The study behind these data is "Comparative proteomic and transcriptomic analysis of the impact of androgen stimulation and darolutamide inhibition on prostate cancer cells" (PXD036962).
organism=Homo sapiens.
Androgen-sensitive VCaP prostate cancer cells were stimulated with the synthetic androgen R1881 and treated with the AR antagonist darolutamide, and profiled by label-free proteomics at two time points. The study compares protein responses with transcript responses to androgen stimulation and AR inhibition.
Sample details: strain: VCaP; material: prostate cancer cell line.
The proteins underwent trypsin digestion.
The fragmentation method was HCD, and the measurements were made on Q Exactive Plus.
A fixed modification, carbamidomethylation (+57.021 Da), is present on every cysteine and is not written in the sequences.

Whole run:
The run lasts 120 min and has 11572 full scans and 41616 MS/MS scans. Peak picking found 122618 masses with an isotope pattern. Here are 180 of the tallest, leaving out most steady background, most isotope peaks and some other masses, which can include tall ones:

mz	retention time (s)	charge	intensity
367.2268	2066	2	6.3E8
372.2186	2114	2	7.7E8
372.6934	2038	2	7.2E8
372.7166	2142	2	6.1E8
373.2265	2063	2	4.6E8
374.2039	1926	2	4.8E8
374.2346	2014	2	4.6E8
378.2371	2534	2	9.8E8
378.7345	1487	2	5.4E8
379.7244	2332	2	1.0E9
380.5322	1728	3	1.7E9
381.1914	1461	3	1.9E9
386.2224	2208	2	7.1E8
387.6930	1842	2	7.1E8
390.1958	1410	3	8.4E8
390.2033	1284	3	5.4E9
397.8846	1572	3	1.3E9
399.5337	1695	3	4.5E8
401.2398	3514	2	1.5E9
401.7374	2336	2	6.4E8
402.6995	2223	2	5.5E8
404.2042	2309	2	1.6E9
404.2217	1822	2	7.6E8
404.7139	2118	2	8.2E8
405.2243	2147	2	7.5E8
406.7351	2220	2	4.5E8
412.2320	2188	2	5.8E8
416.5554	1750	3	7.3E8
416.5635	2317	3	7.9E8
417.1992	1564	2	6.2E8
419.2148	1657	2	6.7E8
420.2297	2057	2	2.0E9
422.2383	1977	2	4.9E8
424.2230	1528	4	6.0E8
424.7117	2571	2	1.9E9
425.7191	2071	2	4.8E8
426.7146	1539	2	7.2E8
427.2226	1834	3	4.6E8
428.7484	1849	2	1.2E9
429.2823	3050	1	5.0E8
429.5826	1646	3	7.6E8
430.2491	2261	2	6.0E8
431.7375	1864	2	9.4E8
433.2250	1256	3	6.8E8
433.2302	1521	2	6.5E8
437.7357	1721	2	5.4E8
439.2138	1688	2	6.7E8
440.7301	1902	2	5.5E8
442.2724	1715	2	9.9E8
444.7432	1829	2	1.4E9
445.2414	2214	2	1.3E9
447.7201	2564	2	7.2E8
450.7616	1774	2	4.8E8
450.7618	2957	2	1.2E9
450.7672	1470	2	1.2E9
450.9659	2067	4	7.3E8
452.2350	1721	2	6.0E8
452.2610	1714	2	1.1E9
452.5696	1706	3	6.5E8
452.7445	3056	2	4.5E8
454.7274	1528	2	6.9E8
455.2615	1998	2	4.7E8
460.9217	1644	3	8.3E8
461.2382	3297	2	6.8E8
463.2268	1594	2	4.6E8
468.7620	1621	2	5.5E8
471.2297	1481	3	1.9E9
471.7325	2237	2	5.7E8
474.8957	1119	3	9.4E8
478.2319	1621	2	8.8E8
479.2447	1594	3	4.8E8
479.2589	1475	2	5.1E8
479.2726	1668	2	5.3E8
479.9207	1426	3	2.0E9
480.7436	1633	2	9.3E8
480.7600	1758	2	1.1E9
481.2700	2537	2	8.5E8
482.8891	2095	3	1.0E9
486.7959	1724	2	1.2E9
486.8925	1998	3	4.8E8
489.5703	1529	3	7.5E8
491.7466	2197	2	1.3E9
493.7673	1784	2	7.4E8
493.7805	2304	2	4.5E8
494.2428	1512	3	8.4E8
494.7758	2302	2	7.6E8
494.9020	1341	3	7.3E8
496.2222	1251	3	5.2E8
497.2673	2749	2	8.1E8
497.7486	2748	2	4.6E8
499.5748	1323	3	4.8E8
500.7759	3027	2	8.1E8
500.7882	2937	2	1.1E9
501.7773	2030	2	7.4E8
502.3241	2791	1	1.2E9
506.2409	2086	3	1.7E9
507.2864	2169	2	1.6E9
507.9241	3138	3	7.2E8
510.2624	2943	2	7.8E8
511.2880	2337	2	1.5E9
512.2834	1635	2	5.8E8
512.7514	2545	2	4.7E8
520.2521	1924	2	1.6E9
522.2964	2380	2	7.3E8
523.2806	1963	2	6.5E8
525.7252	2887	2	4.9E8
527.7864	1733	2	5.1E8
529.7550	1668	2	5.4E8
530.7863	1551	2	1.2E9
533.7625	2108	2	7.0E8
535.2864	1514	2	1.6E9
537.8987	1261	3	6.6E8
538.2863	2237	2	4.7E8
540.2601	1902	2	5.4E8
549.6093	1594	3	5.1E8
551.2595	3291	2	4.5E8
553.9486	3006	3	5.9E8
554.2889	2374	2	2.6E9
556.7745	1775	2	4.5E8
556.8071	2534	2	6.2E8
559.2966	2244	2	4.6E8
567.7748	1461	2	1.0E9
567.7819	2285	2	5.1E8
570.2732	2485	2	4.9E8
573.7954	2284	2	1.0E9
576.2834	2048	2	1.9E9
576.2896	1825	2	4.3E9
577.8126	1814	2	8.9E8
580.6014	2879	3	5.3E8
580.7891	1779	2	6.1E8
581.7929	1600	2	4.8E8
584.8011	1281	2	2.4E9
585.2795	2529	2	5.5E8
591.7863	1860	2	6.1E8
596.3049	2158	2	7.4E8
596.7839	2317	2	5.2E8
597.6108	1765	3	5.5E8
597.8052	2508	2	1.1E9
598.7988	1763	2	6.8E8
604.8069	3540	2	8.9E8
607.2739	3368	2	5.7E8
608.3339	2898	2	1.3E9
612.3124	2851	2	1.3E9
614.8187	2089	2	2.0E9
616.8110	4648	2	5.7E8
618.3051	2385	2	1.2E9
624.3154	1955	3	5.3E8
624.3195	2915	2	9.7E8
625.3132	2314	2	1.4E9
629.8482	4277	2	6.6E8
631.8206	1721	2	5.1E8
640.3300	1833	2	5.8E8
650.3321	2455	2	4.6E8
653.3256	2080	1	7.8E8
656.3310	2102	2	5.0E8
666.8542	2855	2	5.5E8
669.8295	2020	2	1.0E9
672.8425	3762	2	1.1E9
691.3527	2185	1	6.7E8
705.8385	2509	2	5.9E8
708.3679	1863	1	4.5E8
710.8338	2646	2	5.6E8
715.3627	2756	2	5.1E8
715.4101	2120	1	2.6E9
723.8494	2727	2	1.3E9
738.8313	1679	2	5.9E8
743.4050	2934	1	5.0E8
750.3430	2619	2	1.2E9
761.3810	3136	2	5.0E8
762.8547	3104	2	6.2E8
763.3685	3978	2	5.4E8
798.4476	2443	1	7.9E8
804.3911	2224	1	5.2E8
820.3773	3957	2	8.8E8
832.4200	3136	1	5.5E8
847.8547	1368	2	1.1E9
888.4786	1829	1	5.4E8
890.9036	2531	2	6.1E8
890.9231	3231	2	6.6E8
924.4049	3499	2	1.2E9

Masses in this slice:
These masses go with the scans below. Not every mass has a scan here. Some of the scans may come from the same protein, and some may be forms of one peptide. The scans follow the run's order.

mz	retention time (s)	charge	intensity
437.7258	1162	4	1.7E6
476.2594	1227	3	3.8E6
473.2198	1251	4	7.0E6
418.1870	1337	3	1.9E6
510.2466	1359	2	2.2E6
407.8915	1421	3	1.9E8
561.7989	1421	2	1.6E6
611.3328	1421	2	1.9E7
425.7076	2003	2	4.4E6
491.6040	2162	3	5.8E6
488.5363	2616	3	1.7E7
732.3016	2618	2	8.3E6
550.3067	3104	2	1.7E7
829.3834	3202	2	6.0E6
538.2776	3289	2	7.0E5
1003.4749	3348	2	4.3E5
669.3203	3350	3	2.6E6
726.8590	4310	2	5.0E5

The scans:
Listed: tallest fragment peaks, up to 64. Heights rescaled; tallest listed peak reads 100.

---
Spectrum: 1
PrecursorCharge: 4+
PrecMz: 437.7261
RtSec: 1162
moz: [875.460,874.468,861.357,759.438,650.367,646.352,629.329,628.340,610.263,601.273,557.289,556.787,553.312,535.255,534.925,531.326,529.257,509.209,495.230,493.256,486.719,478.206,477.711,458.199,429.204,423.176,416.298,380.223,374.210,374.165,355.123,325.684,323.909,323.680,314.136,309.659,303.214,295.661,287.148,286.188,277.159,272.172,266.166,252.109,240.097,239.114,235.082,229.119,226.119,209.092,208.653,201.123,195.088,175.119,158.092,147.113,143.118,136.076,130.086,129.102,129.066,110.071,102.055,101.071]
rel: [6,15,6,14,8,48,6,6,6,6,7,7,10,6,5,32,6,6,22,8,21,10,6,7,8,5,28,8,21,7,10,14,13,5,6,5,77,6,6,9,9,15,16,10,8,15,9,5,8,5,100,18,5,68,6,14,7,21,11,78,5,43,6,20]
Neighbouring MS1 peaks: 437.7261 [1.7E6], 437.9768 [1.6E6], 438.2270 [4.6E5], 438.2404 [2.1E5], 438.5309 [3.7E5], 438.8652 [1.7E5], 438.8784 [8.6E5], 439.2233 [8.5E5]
Possible sequences:
  KNHTHQQDIDDLKR: secure, 99%
From: Protein max (MAX, P61244)
Labelled peaks:
| m/z | ion |
|---|---|
| 101.071 | immonium Q |
| 110.071 | immonium H |
| 158.092 | y1-NH3 |
| 175.119 | y1 |
| 201.123 | int. DI-CO |
| 208.653 | y3++ |
| 226.119 | b2-NH3 |
| 229.119 | int. DI |
| 239.114 | int. HT |
| 252.109 | int. NH |
| 266.166 | y4++ |
| 286.188 | y2-NH3 |
| 303.214 | y2 |
| 309.659 | b5++ |
| 323.680 | y5++ |
| 380.223 | y6++ |
| 416.298 | y3 |
| 429.204 | b7-NH3++ |
| 486.719 | b8-NH3++ |
| 493.256 | y8-NH3++ |
| 495.230 | b8++ |
| 509.209 | int. HQQD |
| 531.326 | y4 |
| 556.787 | y9-H2O++ |
| 557.289 | y9-H2O++ 13C |
| 628.340 | y5-H2O |
| 629.329 | y5-NH3 |
| 646.352 | y5 |
| 759.438 | y6 |
| 874.468 | y7 |

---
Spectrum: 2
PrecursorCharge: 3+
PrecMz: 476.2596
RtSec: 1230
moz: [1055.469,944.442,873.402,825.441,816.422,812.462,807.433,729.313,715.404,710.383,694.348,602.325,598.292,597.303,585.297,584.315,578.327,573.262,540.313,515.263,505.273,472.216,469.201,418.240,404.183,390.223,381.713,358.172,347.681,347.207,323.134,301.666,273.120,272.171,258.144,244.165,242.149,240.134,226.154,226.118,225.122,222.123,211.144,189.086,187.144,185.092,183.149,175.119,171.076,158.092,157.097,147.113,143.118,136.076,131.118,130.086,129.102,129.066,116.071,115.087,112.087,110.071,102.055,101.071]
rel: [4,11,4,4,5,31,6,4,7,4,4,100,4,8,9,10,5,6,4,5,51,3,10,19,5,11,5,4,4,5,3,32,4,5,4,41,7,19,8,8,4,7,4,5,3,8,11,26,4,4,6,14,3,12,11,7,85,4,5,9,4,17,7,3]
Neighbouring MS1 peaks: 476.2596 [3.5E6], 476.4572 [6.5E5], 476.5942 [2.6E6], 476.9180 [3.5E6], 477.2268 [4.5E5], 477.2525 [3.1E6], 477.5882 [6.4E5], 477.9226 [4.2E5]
Possible sequences:
  EKNDKPLPSATAR: secure, 99%
From: Eukaryotic translation initiation factor 4 gamma 3 (EIF4G3, O43432)
Labelled peaks:
| m/z | ion |
|---|---|
| 102.055 | a1 |
| 112.087 | immonium R-NH3 |
| 157.097 | int. PS-CO |
| 158.092 | y1-NH3 |
| 175.119 | y1 |
| 183.149 | int. PL-CO |
| 185.092 | int. PS |
| 211.144 | int. PL |
| 226.154 | int. KP |
| 240.134 | b2-H2O |
| 258.144 | b2 |
| 301.666 | y6++ |
| 347.207 | y3 |
| 347.681 | b6-H2O++ |
| 358.172 | int. KND |
| 418.240 | y4 |
| 469.201 | b4-H2O |
| 505.273 | y5 |
| 584.315 | y6-H2O |
| 585.297 | y6-NH3 |
| 597.303 | b5-H2O |
| 602.325 | y6 |
| 694.348 | b6-H2O |
| 715.404 | y7 |
| 807.433 | b7-H2O |
| 812.462 | y8 |
| 825.441 | b7 |

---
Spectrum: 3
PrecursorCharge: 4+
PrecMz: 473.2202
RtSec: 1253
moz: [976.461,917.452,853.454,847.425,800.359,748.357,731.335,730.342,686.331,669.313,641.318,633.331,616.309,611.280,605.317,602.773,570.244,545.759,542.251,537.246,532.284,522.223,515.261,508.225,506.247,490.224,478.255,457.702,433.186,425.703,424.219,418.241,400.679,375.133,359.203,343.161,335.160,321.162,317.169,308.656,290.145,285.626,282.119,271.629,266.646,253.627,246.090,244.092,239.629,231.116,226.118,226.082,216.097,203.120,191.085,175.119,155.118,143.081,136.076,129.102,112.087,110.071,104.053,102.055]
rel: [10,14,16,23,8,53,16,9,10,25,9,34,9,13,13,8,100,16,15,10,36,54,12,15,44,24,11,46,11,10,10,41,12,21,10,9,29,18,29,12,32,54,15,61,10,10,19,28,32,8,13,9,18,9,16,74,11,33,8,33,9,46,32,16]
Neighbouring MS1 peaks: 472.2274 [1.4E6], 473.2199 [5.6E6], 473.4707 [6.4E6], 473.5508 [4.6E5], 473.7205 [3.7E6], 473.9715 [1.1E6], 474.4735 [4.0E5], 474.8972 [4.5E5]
Possible sequences:
  M(+15.99)REHVMNEVDTNKDR: secure, 99%
From: Nucleobindin-2 (NUCB2, P80303)
Labelled peaks:
| m/z | ion |
|---|---|
| 102.055 | immonium E |
| 104.053 | immonium M |
| 110.071 | immonium H |
| 112.087 | immonium R-NH3 |
| 175.119 | y1 |
| 203.120 | int. VM-CO |
| 216.097 | int. TN |
| 226.082 | int. NE-H2O |
| 231.116 | int. VM |
| 244.092 | int. NE |
| 246.090 | int. MN |
| 266.646 | y4++ |
| 285.626 | b4++ |
| 290.145 | y2 |
| 308.656 | y5-NH3++ |
| 317.169 | y5++ |
| 335.160 | b5++ |
| 343.161 | int. NEV |
| 375.133 | int. MNE |
| 400.679 | b6++ |
| 418.241 | y3 |
| 424.219 | y7++ |
| 433.186 | b3 |
| 457.702 | b7++ |
| 506.247 | b4-CH4SO |
| 515.261 | y4-NH3 |
| 522.223 | b8++ |
| 532.284 | y4 |
| 537.246 | y9-NH3++ |
| 542.251 | a4 |
| 545.759 | y9++ |
| 570.244 | b4 |
| 602.773 | y10-NH3++ |
| 605.317 | b5-CH4SO |
| 611.280 | y10++ |
| 616.309 | y5-NH3 |
| 633.331 | y5 |
| 641.318 | a5 |
| 669.313 | b5 |
| 730.342 | y6-H2O |
| 731.335 | y6-NH3 |
| 748.357 | y6 |
| 800.359 | b6 |
| 847.425 | y7 |
| 976.461 | y8 |

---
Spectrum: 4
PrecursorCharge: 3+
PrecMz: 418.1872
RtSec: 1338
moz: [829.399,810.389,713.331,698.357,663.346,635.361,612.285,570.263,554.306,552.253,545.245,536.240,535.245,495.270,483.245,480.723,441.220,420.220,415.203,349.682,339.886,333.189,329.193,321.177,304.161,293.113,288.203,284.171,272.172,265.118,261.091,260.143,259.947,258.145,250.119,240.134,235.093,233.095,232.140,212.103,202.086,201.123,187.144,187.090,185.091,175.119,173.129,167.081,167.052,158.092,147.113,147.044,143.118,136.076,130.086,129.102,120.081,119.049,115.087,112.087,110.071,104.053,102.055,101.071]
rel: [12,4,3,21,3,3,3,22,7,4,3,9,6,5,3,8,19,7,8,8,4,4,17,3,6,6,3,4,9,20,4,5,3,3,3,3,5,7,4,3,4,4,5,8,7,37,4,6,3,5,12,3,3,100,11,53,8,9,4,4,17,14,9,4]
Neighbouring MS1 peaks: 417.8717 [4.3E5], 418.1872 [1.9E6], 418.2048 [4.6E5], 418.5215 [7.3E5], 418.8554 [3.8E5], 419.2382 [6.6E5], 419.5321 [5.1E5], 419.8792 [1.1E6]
Possible sequences:
  YEMMKEHER: secure, 99%
From: Nucleobindin-2 (NUCB2, P80303)
Labelled peaks:
| m/z | ion |
|---|---|
| 102.055 | immonium E |
| 104.053 | immonium M |
| 110.071 | immonium H |
| 112.087 | immonium R-NH3 |
| 136.076 | immonium Y |
| 158.092 | y1-NH3 |
| 175.119 | y1 |
| 233.095 | int. EM-CO |
| 240.134 | int. KE-H2O |
| 258.145 | int. KE |
| 260.143 | int. MK |
| 261.091 | int. EM |
| 265.118 | a2 |
| 293.113 | b2 |
| 304.161 | y2 |
| 349.682 | y5++ |
| 415.203 | y6++ |
| 441.220 | y3 |
| 480.723 | y7++ |
| 536.240 | y8-H2O++ |
| 545.245 | y8++ |
| 552.253 | y4-H2O |
| 570.263 | y4 |
| 698.357 | y5 |
| 829.399 | y6 |

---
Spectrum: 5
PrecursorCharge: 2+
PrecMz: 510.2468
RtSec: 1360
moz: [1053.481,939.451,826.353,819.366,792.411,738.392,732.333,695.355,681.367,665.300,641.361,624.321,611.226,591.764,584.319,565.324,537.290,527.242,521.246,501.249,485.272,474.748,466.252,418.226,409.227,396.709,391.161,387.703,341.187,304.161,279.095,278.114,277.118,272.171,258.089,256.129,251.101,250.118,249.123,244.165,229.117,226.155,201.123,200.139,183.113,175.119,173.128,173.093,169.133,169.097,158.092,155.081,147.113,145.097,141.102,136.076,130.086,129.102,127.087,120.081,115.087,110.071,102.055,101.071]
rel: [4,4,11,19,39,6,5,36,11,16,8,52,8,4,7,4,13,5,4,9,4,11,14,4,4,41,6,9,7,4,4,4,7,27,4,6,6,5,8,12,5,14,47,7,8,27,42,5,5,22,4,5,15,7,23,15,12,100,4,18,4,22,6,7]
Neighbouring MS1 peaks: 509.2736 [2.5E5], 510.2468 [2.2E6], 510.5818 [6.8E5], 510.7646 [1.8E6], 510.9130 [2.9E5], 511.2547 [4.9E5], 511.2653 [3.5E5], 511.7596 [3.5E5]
Possible sequences:
  SLSGSSPCPK: secure, 99%
From: Serine/arginine repetitive matrix protein 2 (SRRM2, Q9UQ35)
Labelled peaks:
| m/z | ion |
|---|---|
| 129.102 | y1-H2O |
| 130.086 | y1-NH3 |
| 147.113 | y1 |
| 173.128 | a2 |
| 183.113 | b2-H2O |
| 201.123 | b2 |
| 226.155 | y2-H2O |
| 244.165 | y2 |
| 501.249 | y4 |
| 732.333 | y7 |
| 819.366 | y8 |
Looks chimeric with: DLPASAGHPR, charge 2, m/z 510.77; its peaks: y1 175.119, b2 229.117, y2 272.171, y3 409.227, y4 466.252, y5 537.290, y6 624.321, y7 695.355, y8 792.411

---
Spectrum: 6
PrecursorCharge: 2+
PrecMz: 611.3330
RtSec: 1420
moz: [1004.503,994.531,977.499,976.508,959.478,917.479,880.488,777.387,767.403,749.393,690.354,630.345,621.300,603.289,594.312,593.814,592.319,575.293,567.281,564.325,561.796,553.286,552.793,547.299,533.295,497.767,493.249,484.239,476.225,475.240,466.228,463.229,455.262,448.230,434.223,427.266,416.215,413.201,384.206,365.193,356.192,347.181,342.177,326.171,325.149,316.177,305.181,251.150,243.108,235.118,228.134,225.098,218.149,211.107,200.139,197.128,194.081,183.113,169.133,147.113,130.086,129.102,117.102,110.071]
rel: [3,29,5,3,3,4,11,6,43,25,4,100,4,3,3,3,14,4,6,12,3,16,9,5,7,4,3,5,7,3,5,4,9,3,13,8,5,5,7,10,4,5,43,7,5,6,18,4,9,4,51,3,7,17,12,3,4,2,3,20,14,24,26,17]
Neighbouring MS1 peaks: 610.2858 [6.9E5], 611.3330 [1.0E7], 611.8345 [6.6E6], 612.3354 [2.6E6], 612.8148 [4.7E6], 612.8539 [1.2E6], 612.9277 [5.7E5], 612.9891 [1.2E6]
Possible sequences:
  VQNIHPVESAK: secure, 99%
From: Nucleobindin-2 (NUCB2, P80303)
Labelled peaks:
| m/z | ion |
|---|---|
| 110.071 | immonium H |
| 129.102 | y1-H2O |
| 130.086 | y1-NH3 |
| 147.113 | y1 |
| 169.133 | int. PV-CO |
| 197.128 | int. PV |
| 200.139 | a2 |
| 211.107 | b2-NH3 |
| 218.149 | y2 |
| 228.134 | b2 |
| 235.118 | int. HP |
| 243.108 | int. QN |
| 251.150 | int. IH |
| 305.181 | y3 |
| 325.149 | b3-NH3 |
| 326.171 | int. PVE |
| 342.177 | b3 |
| 356.192 | int. QNI |
| 365.193 | int. NIH |
| 384.206 | y7++ |
| 413.201 | int. PVES |
| 416.215 | y4-H2O |
| 427.266 | a4 |
| 434.223 | y4 |
| 455.262 | b4 |
| 463.229 | int. HPVE |
| 484.239 | int. PVESA |
| 493.249 | int. QNIH |
| 497.767 | y9++ |
| 533.295 | y5 |
| 552.793 | y10-H2O++ |
| 553.286 | y10-NH3++ |
| 561.796 | y10++ |
| 564.325 | a5 |
| 575.293 | b5-NH3 |
| 592.319 | b5 |
| 630.345 | y6 |
| 749.393 | y7-H2O |
| 767.403 | y7 |
| 880.488 | y8 |
| 917.479 | b8 |
| 977.499 | y9-NH3 |
| 994.531 | y9 |

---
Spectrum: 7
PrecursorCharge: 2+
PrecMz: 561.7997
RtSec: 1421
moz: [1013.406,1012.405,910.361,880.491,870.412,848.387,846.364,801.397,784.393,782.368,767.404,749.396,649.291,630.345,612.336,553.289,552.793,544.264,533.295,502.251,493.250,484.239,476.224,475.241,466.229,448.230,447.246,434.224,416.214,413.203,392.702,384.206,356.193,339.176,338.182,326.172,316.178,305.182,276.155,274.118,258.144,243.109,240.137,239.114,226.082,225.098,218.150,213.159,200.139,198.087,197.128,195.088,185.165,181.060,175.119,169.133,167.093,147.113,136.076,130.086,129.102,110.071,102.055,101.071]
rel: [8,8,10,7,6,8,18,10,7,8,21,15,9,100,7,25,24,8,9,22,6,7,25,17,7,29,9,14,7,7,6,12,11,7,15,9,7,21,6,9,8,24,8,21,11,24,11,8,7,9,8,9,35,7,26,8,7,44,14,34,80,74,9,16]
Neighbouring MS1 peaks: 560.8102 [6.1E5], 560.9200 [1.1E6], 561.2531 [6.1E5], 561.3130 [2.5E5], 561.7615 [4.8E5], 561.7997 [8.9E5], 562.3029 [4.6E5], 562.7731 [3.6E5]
Compared with scan 6, this peptide measures about 99.07 Da lighter. The two peak together, so the shorter may have broken off the longer in the ion source. The peaks in common include scan 6's y2, y3, y4, y5, y6, y7, y7++ and y8. Shifted by that mass: scan 6's b3 to 243.109 (b2 here), b4 to 356.193 (b3 here), b5 to 493.250 (b4 here).
Possible sequences:
  QNIHPVESAK: secure, 99%
From: Nucleobindin-2 (NUCB2, P80303)
Labelled peaks:
| m/z | ion |
|---|---|
| 101.071 | a1 |
| 102.055 | immonium E |
| 110.071 | immonium H |
| 129.102 | y1-H2O |
| 130.086 | y1-NH3 |
| 147.113 | y1 |
| 169.133 | int. PV-CO |
| 197.128 | int. PV |
| 200.139 | y2-H2O |
| 218.150 | y2 |
| 225.098 | b2-H2O |
| 226.082 | b2-NH3 |
| 243.109 | b2 |
| 258.144 | y5-H2O++ |
| 305.182 | y3 |
| 326.172 | int. PVE |
| 338.182 | b3-H2O |
| 356.193 | b3 |
| 384.206 | y7++ |
| 413.203 | int. PVES |
| 416.214 | y4-H2O |
| 434.224 | y4 |
| 475.241 | b4-H2O |
| 476.224 | b4-NH3 |
| 484.239 | int. PVESA |
| 493.250 | b4 |
| 533.295 | y5 |
| 552.793 | precursor-H2O++ |
| 553.289 | precursor-NH3++ |
| 612.336 | y6-H2O |
| 630.345 | y6 |
| 749.396 | y7-H2O |
| 767.404 | y7 |
| 880.491 | y8 |

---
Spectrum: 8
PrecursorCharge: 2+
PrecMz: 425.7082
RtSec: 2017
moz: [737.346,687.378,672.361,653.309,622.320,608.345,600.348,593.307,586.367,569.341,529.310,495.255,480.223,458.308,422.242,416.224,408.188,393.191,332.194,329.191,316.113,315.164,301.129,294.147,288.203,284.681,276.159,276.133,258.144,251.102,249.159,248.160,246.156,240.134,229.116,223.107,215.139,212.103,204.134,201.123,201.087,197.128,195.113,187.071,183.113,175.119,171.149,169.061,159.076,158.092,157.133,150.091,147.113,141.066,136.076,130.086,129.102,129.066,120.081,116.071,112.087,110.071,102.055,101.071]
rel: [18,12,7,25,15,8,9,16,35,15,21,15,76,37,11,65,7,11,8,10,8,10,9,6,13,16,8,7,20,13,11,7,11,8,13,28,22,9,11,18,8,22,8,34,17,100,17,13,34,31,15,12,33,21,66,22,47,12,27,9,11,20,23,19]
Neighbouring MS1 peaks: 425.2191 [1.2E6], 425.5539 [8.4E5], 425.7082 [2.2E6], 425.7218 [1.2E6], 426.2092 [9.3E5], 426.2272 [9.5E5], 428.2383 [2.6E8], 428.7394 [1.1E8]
Possible sequences:
  EGALSM(+15.99)AR: secure, 99%
From: MYG1 exonuclease (MYG1, Q9HB07)
Labelled peaks:
| m/z | ion |
|---|---|
| 102.055 | a1 |
| 112.087 | immonium R-NH3 |
| 158.092 | y1-NH3 |
| 159.076 | a2 |
| 169.061 | b2-H2O |
| 175.119 | y1 |
| 187.071 | b2 |
| 246.156 | y2 |
| 329.191 | y3-CH4SO |
| 393.191 | y3 |
| 416.224 | y4-CH4SO |
| 480.223 | y4 |
| 529.310 | y5-CH4SO |
| 593.307 | y5 |
| 600.348 | y6-CH4SO |

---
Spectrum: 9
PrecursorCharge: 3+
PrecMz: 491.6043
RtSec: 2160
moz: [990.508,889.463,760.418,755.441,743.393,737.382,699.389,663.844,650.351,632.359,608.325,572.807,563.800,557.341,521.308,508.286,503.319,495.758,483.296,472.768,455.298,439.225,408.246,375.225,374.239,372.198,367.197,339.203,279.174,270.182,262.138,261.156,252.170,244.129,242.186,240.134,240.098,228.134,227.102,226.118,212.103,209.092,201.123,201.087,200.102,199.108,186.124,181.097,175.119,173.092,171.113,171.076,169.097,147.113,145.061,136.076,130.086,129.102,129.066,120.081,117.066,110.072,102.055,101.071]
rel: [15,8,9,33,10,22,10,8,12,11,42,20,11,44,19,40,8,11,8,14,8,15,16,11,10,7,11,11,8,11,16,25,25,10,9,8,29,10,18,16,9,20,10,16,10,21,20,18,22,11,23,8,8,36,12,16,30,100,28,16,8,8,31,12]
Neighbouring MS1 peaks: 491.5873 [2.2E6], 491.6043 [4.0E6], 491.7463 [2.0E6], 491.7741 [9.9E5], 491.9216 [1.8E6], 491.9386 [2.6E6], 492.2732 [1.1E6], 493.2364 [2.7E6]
Possible sequences:
  (+27.99)-KLNVTEQEKIDK: favoured, 65%
  K(+27.99)LNVTEQEKIDK: outside chance, 10%
  other: outside chance, 25%
These differ only in where the modification sits.
From: Alpha-enolase (ENO1, P06733), if the peptide is right
Labelled peaks (best match):
| m/z | ion |
|---|---|
| 101.071 | immonium Q |
| 102.055 | immonium E |
| 129.102 | a1 |
| 130.086 | y1-NH3 |
| 147.113 | y1 |
| 242.186 | a2 |
| 244.129 | y2-H2O |
| 252.170 | b2-H2O |
| 262.138 | y2 |
| 270.182 | b2 |
| 367.197 | b3-NH3 |
| 372.198 | y6-NH3++ |
| 375.225 | y3 |
| 455.298 | a4 |
| 483.296 | b4 |
| 495.758 | y8++ |
| 503.319 | y4 |
| 632.359 | y5 |
| 650.351 | y11-NH3++ |
| 663.844 | b11++ |
| 743.393 | y6-NH3 |
| 760.418 | y6 |
| 889.463 | y7 |
| 990.508 | y8 |

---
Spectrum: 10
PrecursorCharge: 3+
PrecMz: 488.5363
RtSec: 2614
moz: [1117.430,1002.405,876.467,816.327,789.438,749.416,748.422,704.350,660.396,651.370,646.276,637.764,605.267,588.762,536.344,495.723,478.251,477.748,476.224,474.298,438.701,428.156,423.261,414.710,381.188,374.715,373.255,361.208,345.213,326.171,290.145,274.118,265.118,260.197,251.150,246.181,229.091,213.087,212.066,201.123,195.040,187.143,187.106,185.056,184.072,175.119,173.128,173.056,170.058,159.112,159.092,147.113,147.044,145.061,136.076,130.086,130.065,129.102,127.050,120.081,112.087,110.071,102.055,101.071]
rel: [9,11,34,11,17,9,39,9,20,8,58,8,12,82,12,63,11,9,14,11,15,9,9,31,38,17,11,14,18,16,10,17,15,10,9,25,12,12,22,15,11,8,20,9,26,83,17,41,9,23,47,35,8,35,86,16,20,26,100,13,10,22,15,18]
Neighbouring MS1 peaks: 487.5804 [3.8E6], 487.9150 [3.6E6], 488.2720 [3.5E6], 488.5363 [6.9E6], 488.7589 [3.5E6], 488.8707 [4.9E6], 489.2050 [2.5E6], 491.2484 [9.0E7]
Possible sequences:
  GDDWNDREWDR: secure, 99%
From: Serrate RNA effector molecule homolog (SRRT, Q9BXP5)
Labelled peaks:
| m/z | ion |
|---|---|
| 102.055 | immonium E |
| 112.087 | immonium R-NH3 |
| 145.061 | a2 |
| 159.092 | immonium W |
| 173.056 | b2 |
| 175.119 | y1 |
| 290.145 | y2 |
| 381.188 | y5++ |
| 438.701 | y6++ |
| 476.224 | y3 |
| 495.723 | y7++ |
| 588.762 | y8++ |
| 605.267 | y4 |
| 637.764 | y9-NH3++ |
| 646.276 | y9++ |

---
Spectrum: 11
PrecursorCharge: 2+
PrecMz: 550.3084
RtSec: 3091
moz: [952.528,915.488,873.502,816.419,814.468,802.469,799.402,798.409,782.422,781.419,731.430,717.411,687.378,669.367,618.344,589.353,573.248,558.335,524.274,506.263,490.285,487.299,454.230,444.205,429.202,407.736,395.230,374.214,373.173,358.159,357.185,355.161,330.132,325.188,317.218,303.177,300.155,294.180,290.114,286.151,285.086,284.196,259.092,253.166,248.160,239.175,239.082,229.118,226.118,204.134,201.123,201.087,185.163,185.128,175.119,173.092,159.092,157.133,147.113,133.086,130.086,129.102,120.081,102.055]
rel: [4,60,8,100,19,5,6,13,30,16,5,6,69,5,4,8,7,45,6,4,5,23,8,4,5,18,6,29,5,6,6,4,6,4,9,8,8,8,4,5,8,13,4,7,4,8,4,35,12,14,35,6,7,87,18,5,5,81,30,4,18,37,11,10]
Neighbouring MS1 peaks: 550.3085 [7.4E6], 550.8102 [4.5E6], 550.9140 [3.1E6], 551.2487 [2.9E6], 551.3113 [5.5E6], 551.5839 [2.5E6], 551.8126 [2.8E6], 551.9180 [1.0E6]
Possible sequences:
  ALVEEALAQR: secure, 99%
From: MYG1 exonuclease (MYG1, Q9HB07)
Labelled peaks:
| m/z | ion |
|---|---|
| 102.055 | immonium E |
| 157.133 | a2 |
| 173.092 | int. EA-CO |
| 175.119 | y1 |
| 185.128 | b2 |
| 201.087 | int. EA |
| 201.123 | int. VE-CO |
| 229.118 | int. VE |
| 259.092 | int. EE |
| 284.196 | b3 |
| 286.151 | y2-NH3 |
| 303.177 | y2 |
| 357.185 | y3-NH3 |
| 358.159 | int. VEE |
| 374.214 | y3 |
| 395.230 | b4-H2O |
| 487.299 | y4 |
| 524.274 | b5-H2O |
| 558.335 | y5 |
| 669.367 | y6-H2O |
| 687.378 | y6 |
| 798.409 | y7-H2O |
| 816.419 | y7 |
| 915.488 | y8 |

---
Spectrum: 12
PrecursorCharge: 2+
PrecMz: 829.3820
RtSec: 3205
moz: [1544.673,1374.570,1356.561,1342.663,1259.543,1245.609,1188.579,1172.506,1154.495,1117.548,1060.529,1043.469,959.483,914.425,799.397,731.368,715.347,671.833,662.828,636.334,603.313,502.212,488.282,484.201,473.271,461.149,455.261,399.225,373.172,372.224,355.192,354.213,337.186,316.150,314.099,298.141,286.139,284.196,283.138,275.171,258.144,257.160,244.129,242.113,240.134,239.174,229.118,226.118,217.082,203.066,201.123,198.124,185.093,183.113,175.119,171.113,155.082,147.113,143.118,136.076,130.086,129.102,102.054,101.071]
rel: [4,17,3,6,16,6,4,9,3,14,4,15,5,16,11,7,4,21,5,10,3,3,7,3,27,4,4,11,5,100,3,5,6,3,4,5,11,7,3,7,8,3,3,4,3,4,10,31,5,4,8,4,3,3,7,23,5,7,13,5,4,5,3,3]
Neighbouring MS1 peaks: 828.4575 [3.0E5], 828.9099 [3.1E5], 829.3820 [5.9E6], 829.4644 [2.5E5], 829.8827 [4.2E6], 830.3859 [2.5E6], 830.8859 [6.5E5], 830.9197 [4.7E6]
Possible sequences:
  LGLDSEEDYYTPQK: secure, 99%
From: Serine/threonine-protein kinase Nek9 (NEK9, Q8TD19)
Labelled peaks:
| m/z | ion |
|---|---|
| 101.071 | immonium Q |
| 102.054 | immonium E |
| 129.102 | y1-H2O |
| 130.086 | y1-NH3 |
| 136.076 | immonium Y |
| 143.118 | a2 |
| 147.113 | y1 |
| 171.113 | b2 |
| 198.124 | int. PQ-CO |
| 203.066 | int. DS |
| 217.082 | int. SE |
| 226.118 | int. PQ |
| 257.160 | y2-H2O |
| 258.144 | y2-NH3 |
| 275.171 | y2 |
| 284.196 | b3 |
| 286.139 | int. GLD |
| 354.213 | y3-H2O |
| 372.224 | y3 |
| 373.172 | int. GLDS |
| 399.225 | b4 |
| 455.261 | y4-H2O |
| 461.149 | int. DSEE |
| 473.271 | y4 |
| 636.334 | y5 |
| 799.397 | y6 |
| 914.425 | y7 |
| 1043.469 | y8 |
| 1154.495 | y9-H2O |
| 1172.506 | y9 |
| 1259.543 | y10 |
| 1356.561 | y11-H2O |
| 1374.570 | y11 |
| 1544.673 | y13 |
Looks chimeric with: EVSPGAGTEVQDALER, charge 2, m/z 829.41; its peaks: y1 175.119, b2 229.118, b3 316.150, y4 488.282, y5 603.313, y6 731.368, y8 959.483, y9 1060.529, y10 1117.548, y11 1188.579, y12 1245.609, y13 1342.663

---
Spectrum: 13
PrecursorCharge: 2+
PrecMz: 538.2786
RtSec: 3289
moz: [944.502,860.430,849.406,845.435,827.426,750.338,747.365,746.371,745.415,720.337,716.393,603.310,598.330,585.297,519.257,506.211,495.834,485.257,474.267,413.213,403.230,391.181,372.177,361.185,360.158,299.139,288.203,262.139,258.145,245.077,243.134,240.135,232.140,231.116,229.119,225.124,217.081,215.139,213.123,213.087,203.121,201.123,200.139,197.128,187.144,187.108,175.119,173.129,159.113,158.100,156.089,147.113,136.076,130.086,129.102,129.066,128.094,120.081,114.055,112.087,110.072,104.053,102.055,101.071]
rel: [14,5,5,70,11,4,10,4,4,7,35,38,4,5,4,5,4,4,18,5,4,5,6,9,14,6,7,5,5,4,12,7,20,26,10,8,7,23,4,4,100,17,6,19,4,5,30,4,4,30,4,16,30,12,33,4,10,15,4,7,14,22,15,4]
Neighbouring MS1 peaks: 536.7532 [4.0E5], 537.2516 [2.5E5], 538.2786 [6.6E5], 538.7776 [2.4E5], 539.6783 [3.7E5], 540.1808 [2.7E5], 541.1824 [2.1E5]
Possible sequences:
  MVEIEIEGR: secure, 99%
From: Bromodomain-containing protein 1 (BRD1, O95696)
Labelled peaks:
| m/z | ion |
|---|---|
| 102.055 | immonium E |
| 104.053 | immonium M |
| 112.087 | immonium R-NH3 |
| 175.119 | y1 |
| 201.123 | int. VE-CO |
| 203.121 | a2 |
| 215.139 | int. EI-CO |
| 225.124 | int. EI-H2O |
| 229.119 | int. VE |
| 231.116 | b2 |
| 232.140 | y2 |
| 243.134 | int. EI |
| 360.158 | b3 |
| 361.185 | y3 |
| 372.177 | int. EIE |
| 474.267 | y4 |
| 485.257 | int. EIEI |
| 585.297 | y5-H2O |
| 603.310 | y5 |
| 716.393 | y6 |
| 827.426 | y7-H2O |
| 845.435 | y7 |
| 944.502 | y8 |

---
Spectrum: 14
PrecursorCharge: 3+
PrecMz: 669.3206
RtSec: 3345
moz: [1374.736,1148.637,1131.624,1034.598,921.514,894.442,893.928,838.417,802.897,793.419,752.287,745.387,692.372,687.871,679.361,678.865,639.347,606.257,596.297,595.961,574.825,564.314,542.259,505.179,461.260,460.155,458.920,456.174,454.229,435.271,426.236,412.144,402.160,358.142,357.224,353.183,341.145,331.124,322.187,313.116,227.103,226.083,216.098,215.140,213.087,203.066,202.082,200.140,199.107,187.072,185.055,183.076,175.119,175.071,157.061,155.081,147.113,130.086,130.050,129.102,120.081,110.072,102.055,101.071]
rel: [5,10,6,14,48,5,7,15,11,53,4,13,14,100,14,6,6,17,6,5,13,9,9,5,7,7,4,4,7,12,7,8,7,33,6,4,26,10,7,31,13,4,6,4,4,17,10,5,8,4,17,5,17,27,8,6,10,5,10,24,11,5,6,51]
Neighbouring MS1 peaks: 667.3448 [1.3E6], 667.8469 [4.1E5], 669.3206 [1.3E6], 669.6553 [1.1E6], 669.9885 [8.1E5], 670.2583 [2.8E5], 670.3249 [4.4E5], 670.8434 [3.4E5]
Possible sequences:
  DSQADDPENIKTQELFR: secure, 99%
From: Eukaryotic translation initiation factor 4 gamma 3 (EIF4G3, O43432)
Labelled peaks:
| m/z | ion |
|---|---|
| 101.071 | immonium Q |
| 102.055 | immonium E |
| 120.081 | immonium F |
| 175.071 | a2 |
| 175.119 | y1 |
| 185.055 | b2-H2O |
| 187.072 | int. AD |
| 199.107 | int. PE-CO |
| 203.066 | b2 |
| 213.087 | int. DP |
| 216.098 | int. SQ |
| 227.103 | int. PE |
| 313.116 | b3-H2O |
| 322.187 | y2 |
| 331.124 | b3 |
| 341.145 | int. PEN |
| 402.160 | b4 |
| 435.271 | y3 |
| 454.229 | int. PENI |
| 456.174 | int. DPEN |
| 461.260 | y7++ |
| 564.314 | y4 |
| 574.825 | y9++ |
| 639.347 | y10++ |
| 678.865 | y11-H2O++ |
| 679.361 | y11-NH3++ |
| 687.871 | y11++ |
| 692.372 | y5 |
| 745.387 | y12++ |
| 793.419 | y6 |
| 802.897 | y13++ |
| 838.417 | y14++ |
| 893.928 | y15-NH3++ |
| 921.514 | y7 |
| 1034.598 | y8 |
| 1131.624 | y9-NH3 |
| 1148.637 | y9 |
| 1374.736 | y11 |

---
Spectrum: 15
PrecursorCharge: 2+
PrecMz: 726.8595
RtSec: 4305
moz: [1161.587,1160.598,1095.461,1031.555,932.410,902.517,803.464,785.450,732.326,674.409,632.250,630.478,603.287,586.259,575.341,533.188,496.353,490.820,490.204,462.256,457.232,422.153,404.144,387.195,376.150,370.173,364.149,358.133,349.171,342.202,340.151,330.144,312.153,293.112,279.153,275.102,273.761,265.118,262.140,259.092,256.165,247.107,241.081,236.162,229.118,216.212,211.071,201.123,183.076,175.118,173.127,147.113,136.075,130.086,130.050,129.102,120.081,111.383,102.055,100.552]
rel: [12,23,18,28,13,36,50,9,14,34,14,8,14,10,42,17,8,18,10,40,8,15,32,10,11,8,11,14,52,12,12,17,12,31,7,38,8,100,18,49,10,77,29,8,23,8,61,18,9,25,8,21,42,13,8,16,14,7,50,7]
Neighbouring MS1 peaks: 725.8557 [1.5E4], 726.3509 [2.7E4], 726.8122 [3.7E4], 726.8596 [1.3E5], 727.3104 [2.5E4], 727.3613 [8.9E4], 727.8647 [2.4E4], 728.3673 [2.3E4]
Possible sequences:
  EYEEVEVLLSDK: secure, 99%
From: ER degradation-enhancing alpha-mannosidase-like protein 3 (EDEM3, Q9BZQ6)
Labelled peaks:
| m/z | ion |
|---|---|
| 102.055 | a1 |
| 129.102 | y1-H2O |
| 130.086 | y1-NH3 |
| 136.075 | immonium Y |
| 147.113 | y1 |
| 173.127 | int. LS-CO |
| 201.123 | int. LS |
| 229.118 | int. EV |
| 241.081 | int. EE-H2O |
| 259.092 | int. EE |
| 262.140 | y2 |
| 265.118 | a2 |
| 275.102 | b2-H2O |
| 293.112 | b2 |
| 342.202 | int. EVL |
| 349.171 | y3 |
| 404.144 | b3-H2O |
| 422.153 | b3 |
| 462.256 | y4 |
| 533.188 | b4-H2O |
| 575.341 | y5 |
| 632.250 | b5-H2O |
| 674.409 | y6 |
| 785.450 | y7-H2O |
| 803.464 | y7 |
| 902.517 | y8 |
| 1031.555 | y9 |
| 1160.598 | y10 |

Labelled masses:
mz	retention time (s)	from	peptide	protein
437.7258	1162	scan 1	KNHTHQQDIDDLKR	MAX
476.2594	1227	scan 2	EKNDKPLPSATAR	EIF4G3
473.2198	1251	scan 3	M(+15.99)REHVMNEVDTNKDR	NUCB2
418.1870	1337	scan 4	YEMMKEHER	NUCB2
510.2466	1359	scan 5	SLSGSSPCPK	SRRM2
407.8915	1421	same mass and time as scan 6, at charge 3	VQNIHPVESAK	NUCB2
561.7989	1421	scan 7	QNIHPVESAK	NUCB2
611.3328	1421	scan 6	VQNIHPVESAK	NUCB2
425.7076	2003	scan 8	EGALSM(+15.99)AR	MYG1
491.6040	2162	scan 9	(+27.99)-KLNVTEQEKIDK (uncertain)	ENO1, if the peptide is right
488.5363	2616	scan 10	GDDWNDREWDR	SRRT
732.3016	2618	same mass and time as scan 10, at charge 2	GDDWNDREWDR	SRRT
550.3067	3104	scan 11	ALVEEALAQR	MYG1
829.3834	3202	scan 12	LGLDSEEDYYTPQK	NEK9
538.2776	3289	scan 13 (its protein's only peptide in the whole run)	MVEIEIEGR	BRD1 (rests on one peptide)
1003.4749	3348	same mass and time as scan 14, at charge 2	DSQADDPENIKTQELFR	EIF4G3
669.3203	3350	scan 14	DSQADDPENIKTQELFR	EIF4G3
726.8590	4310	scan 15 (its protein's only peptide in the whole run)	EYEEVEVLLSDK	EDEM3 (rests on one peptide)

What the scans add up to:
- Scans 2 and 14: 2 peptides of Eukaryotic translation initiation factor 4 gamma 3 (EIF4G3, O43432). These scans cover residues 740-756 and 1135-1147 of its 1585 residues.
- Scans 3, 4, 6 and 7: 4 peptides of Nucleobindin-2 (NUCB2, P80303). These scans cover residues 34-44, 180-188 and 297-311 of its 420 residues.
- Scans 8 and 11: 2 peptides of MYG1 exonuclease (MYG1, Q9HB07). These scans cover residues 244-253 and 356-363 of its 376 residues.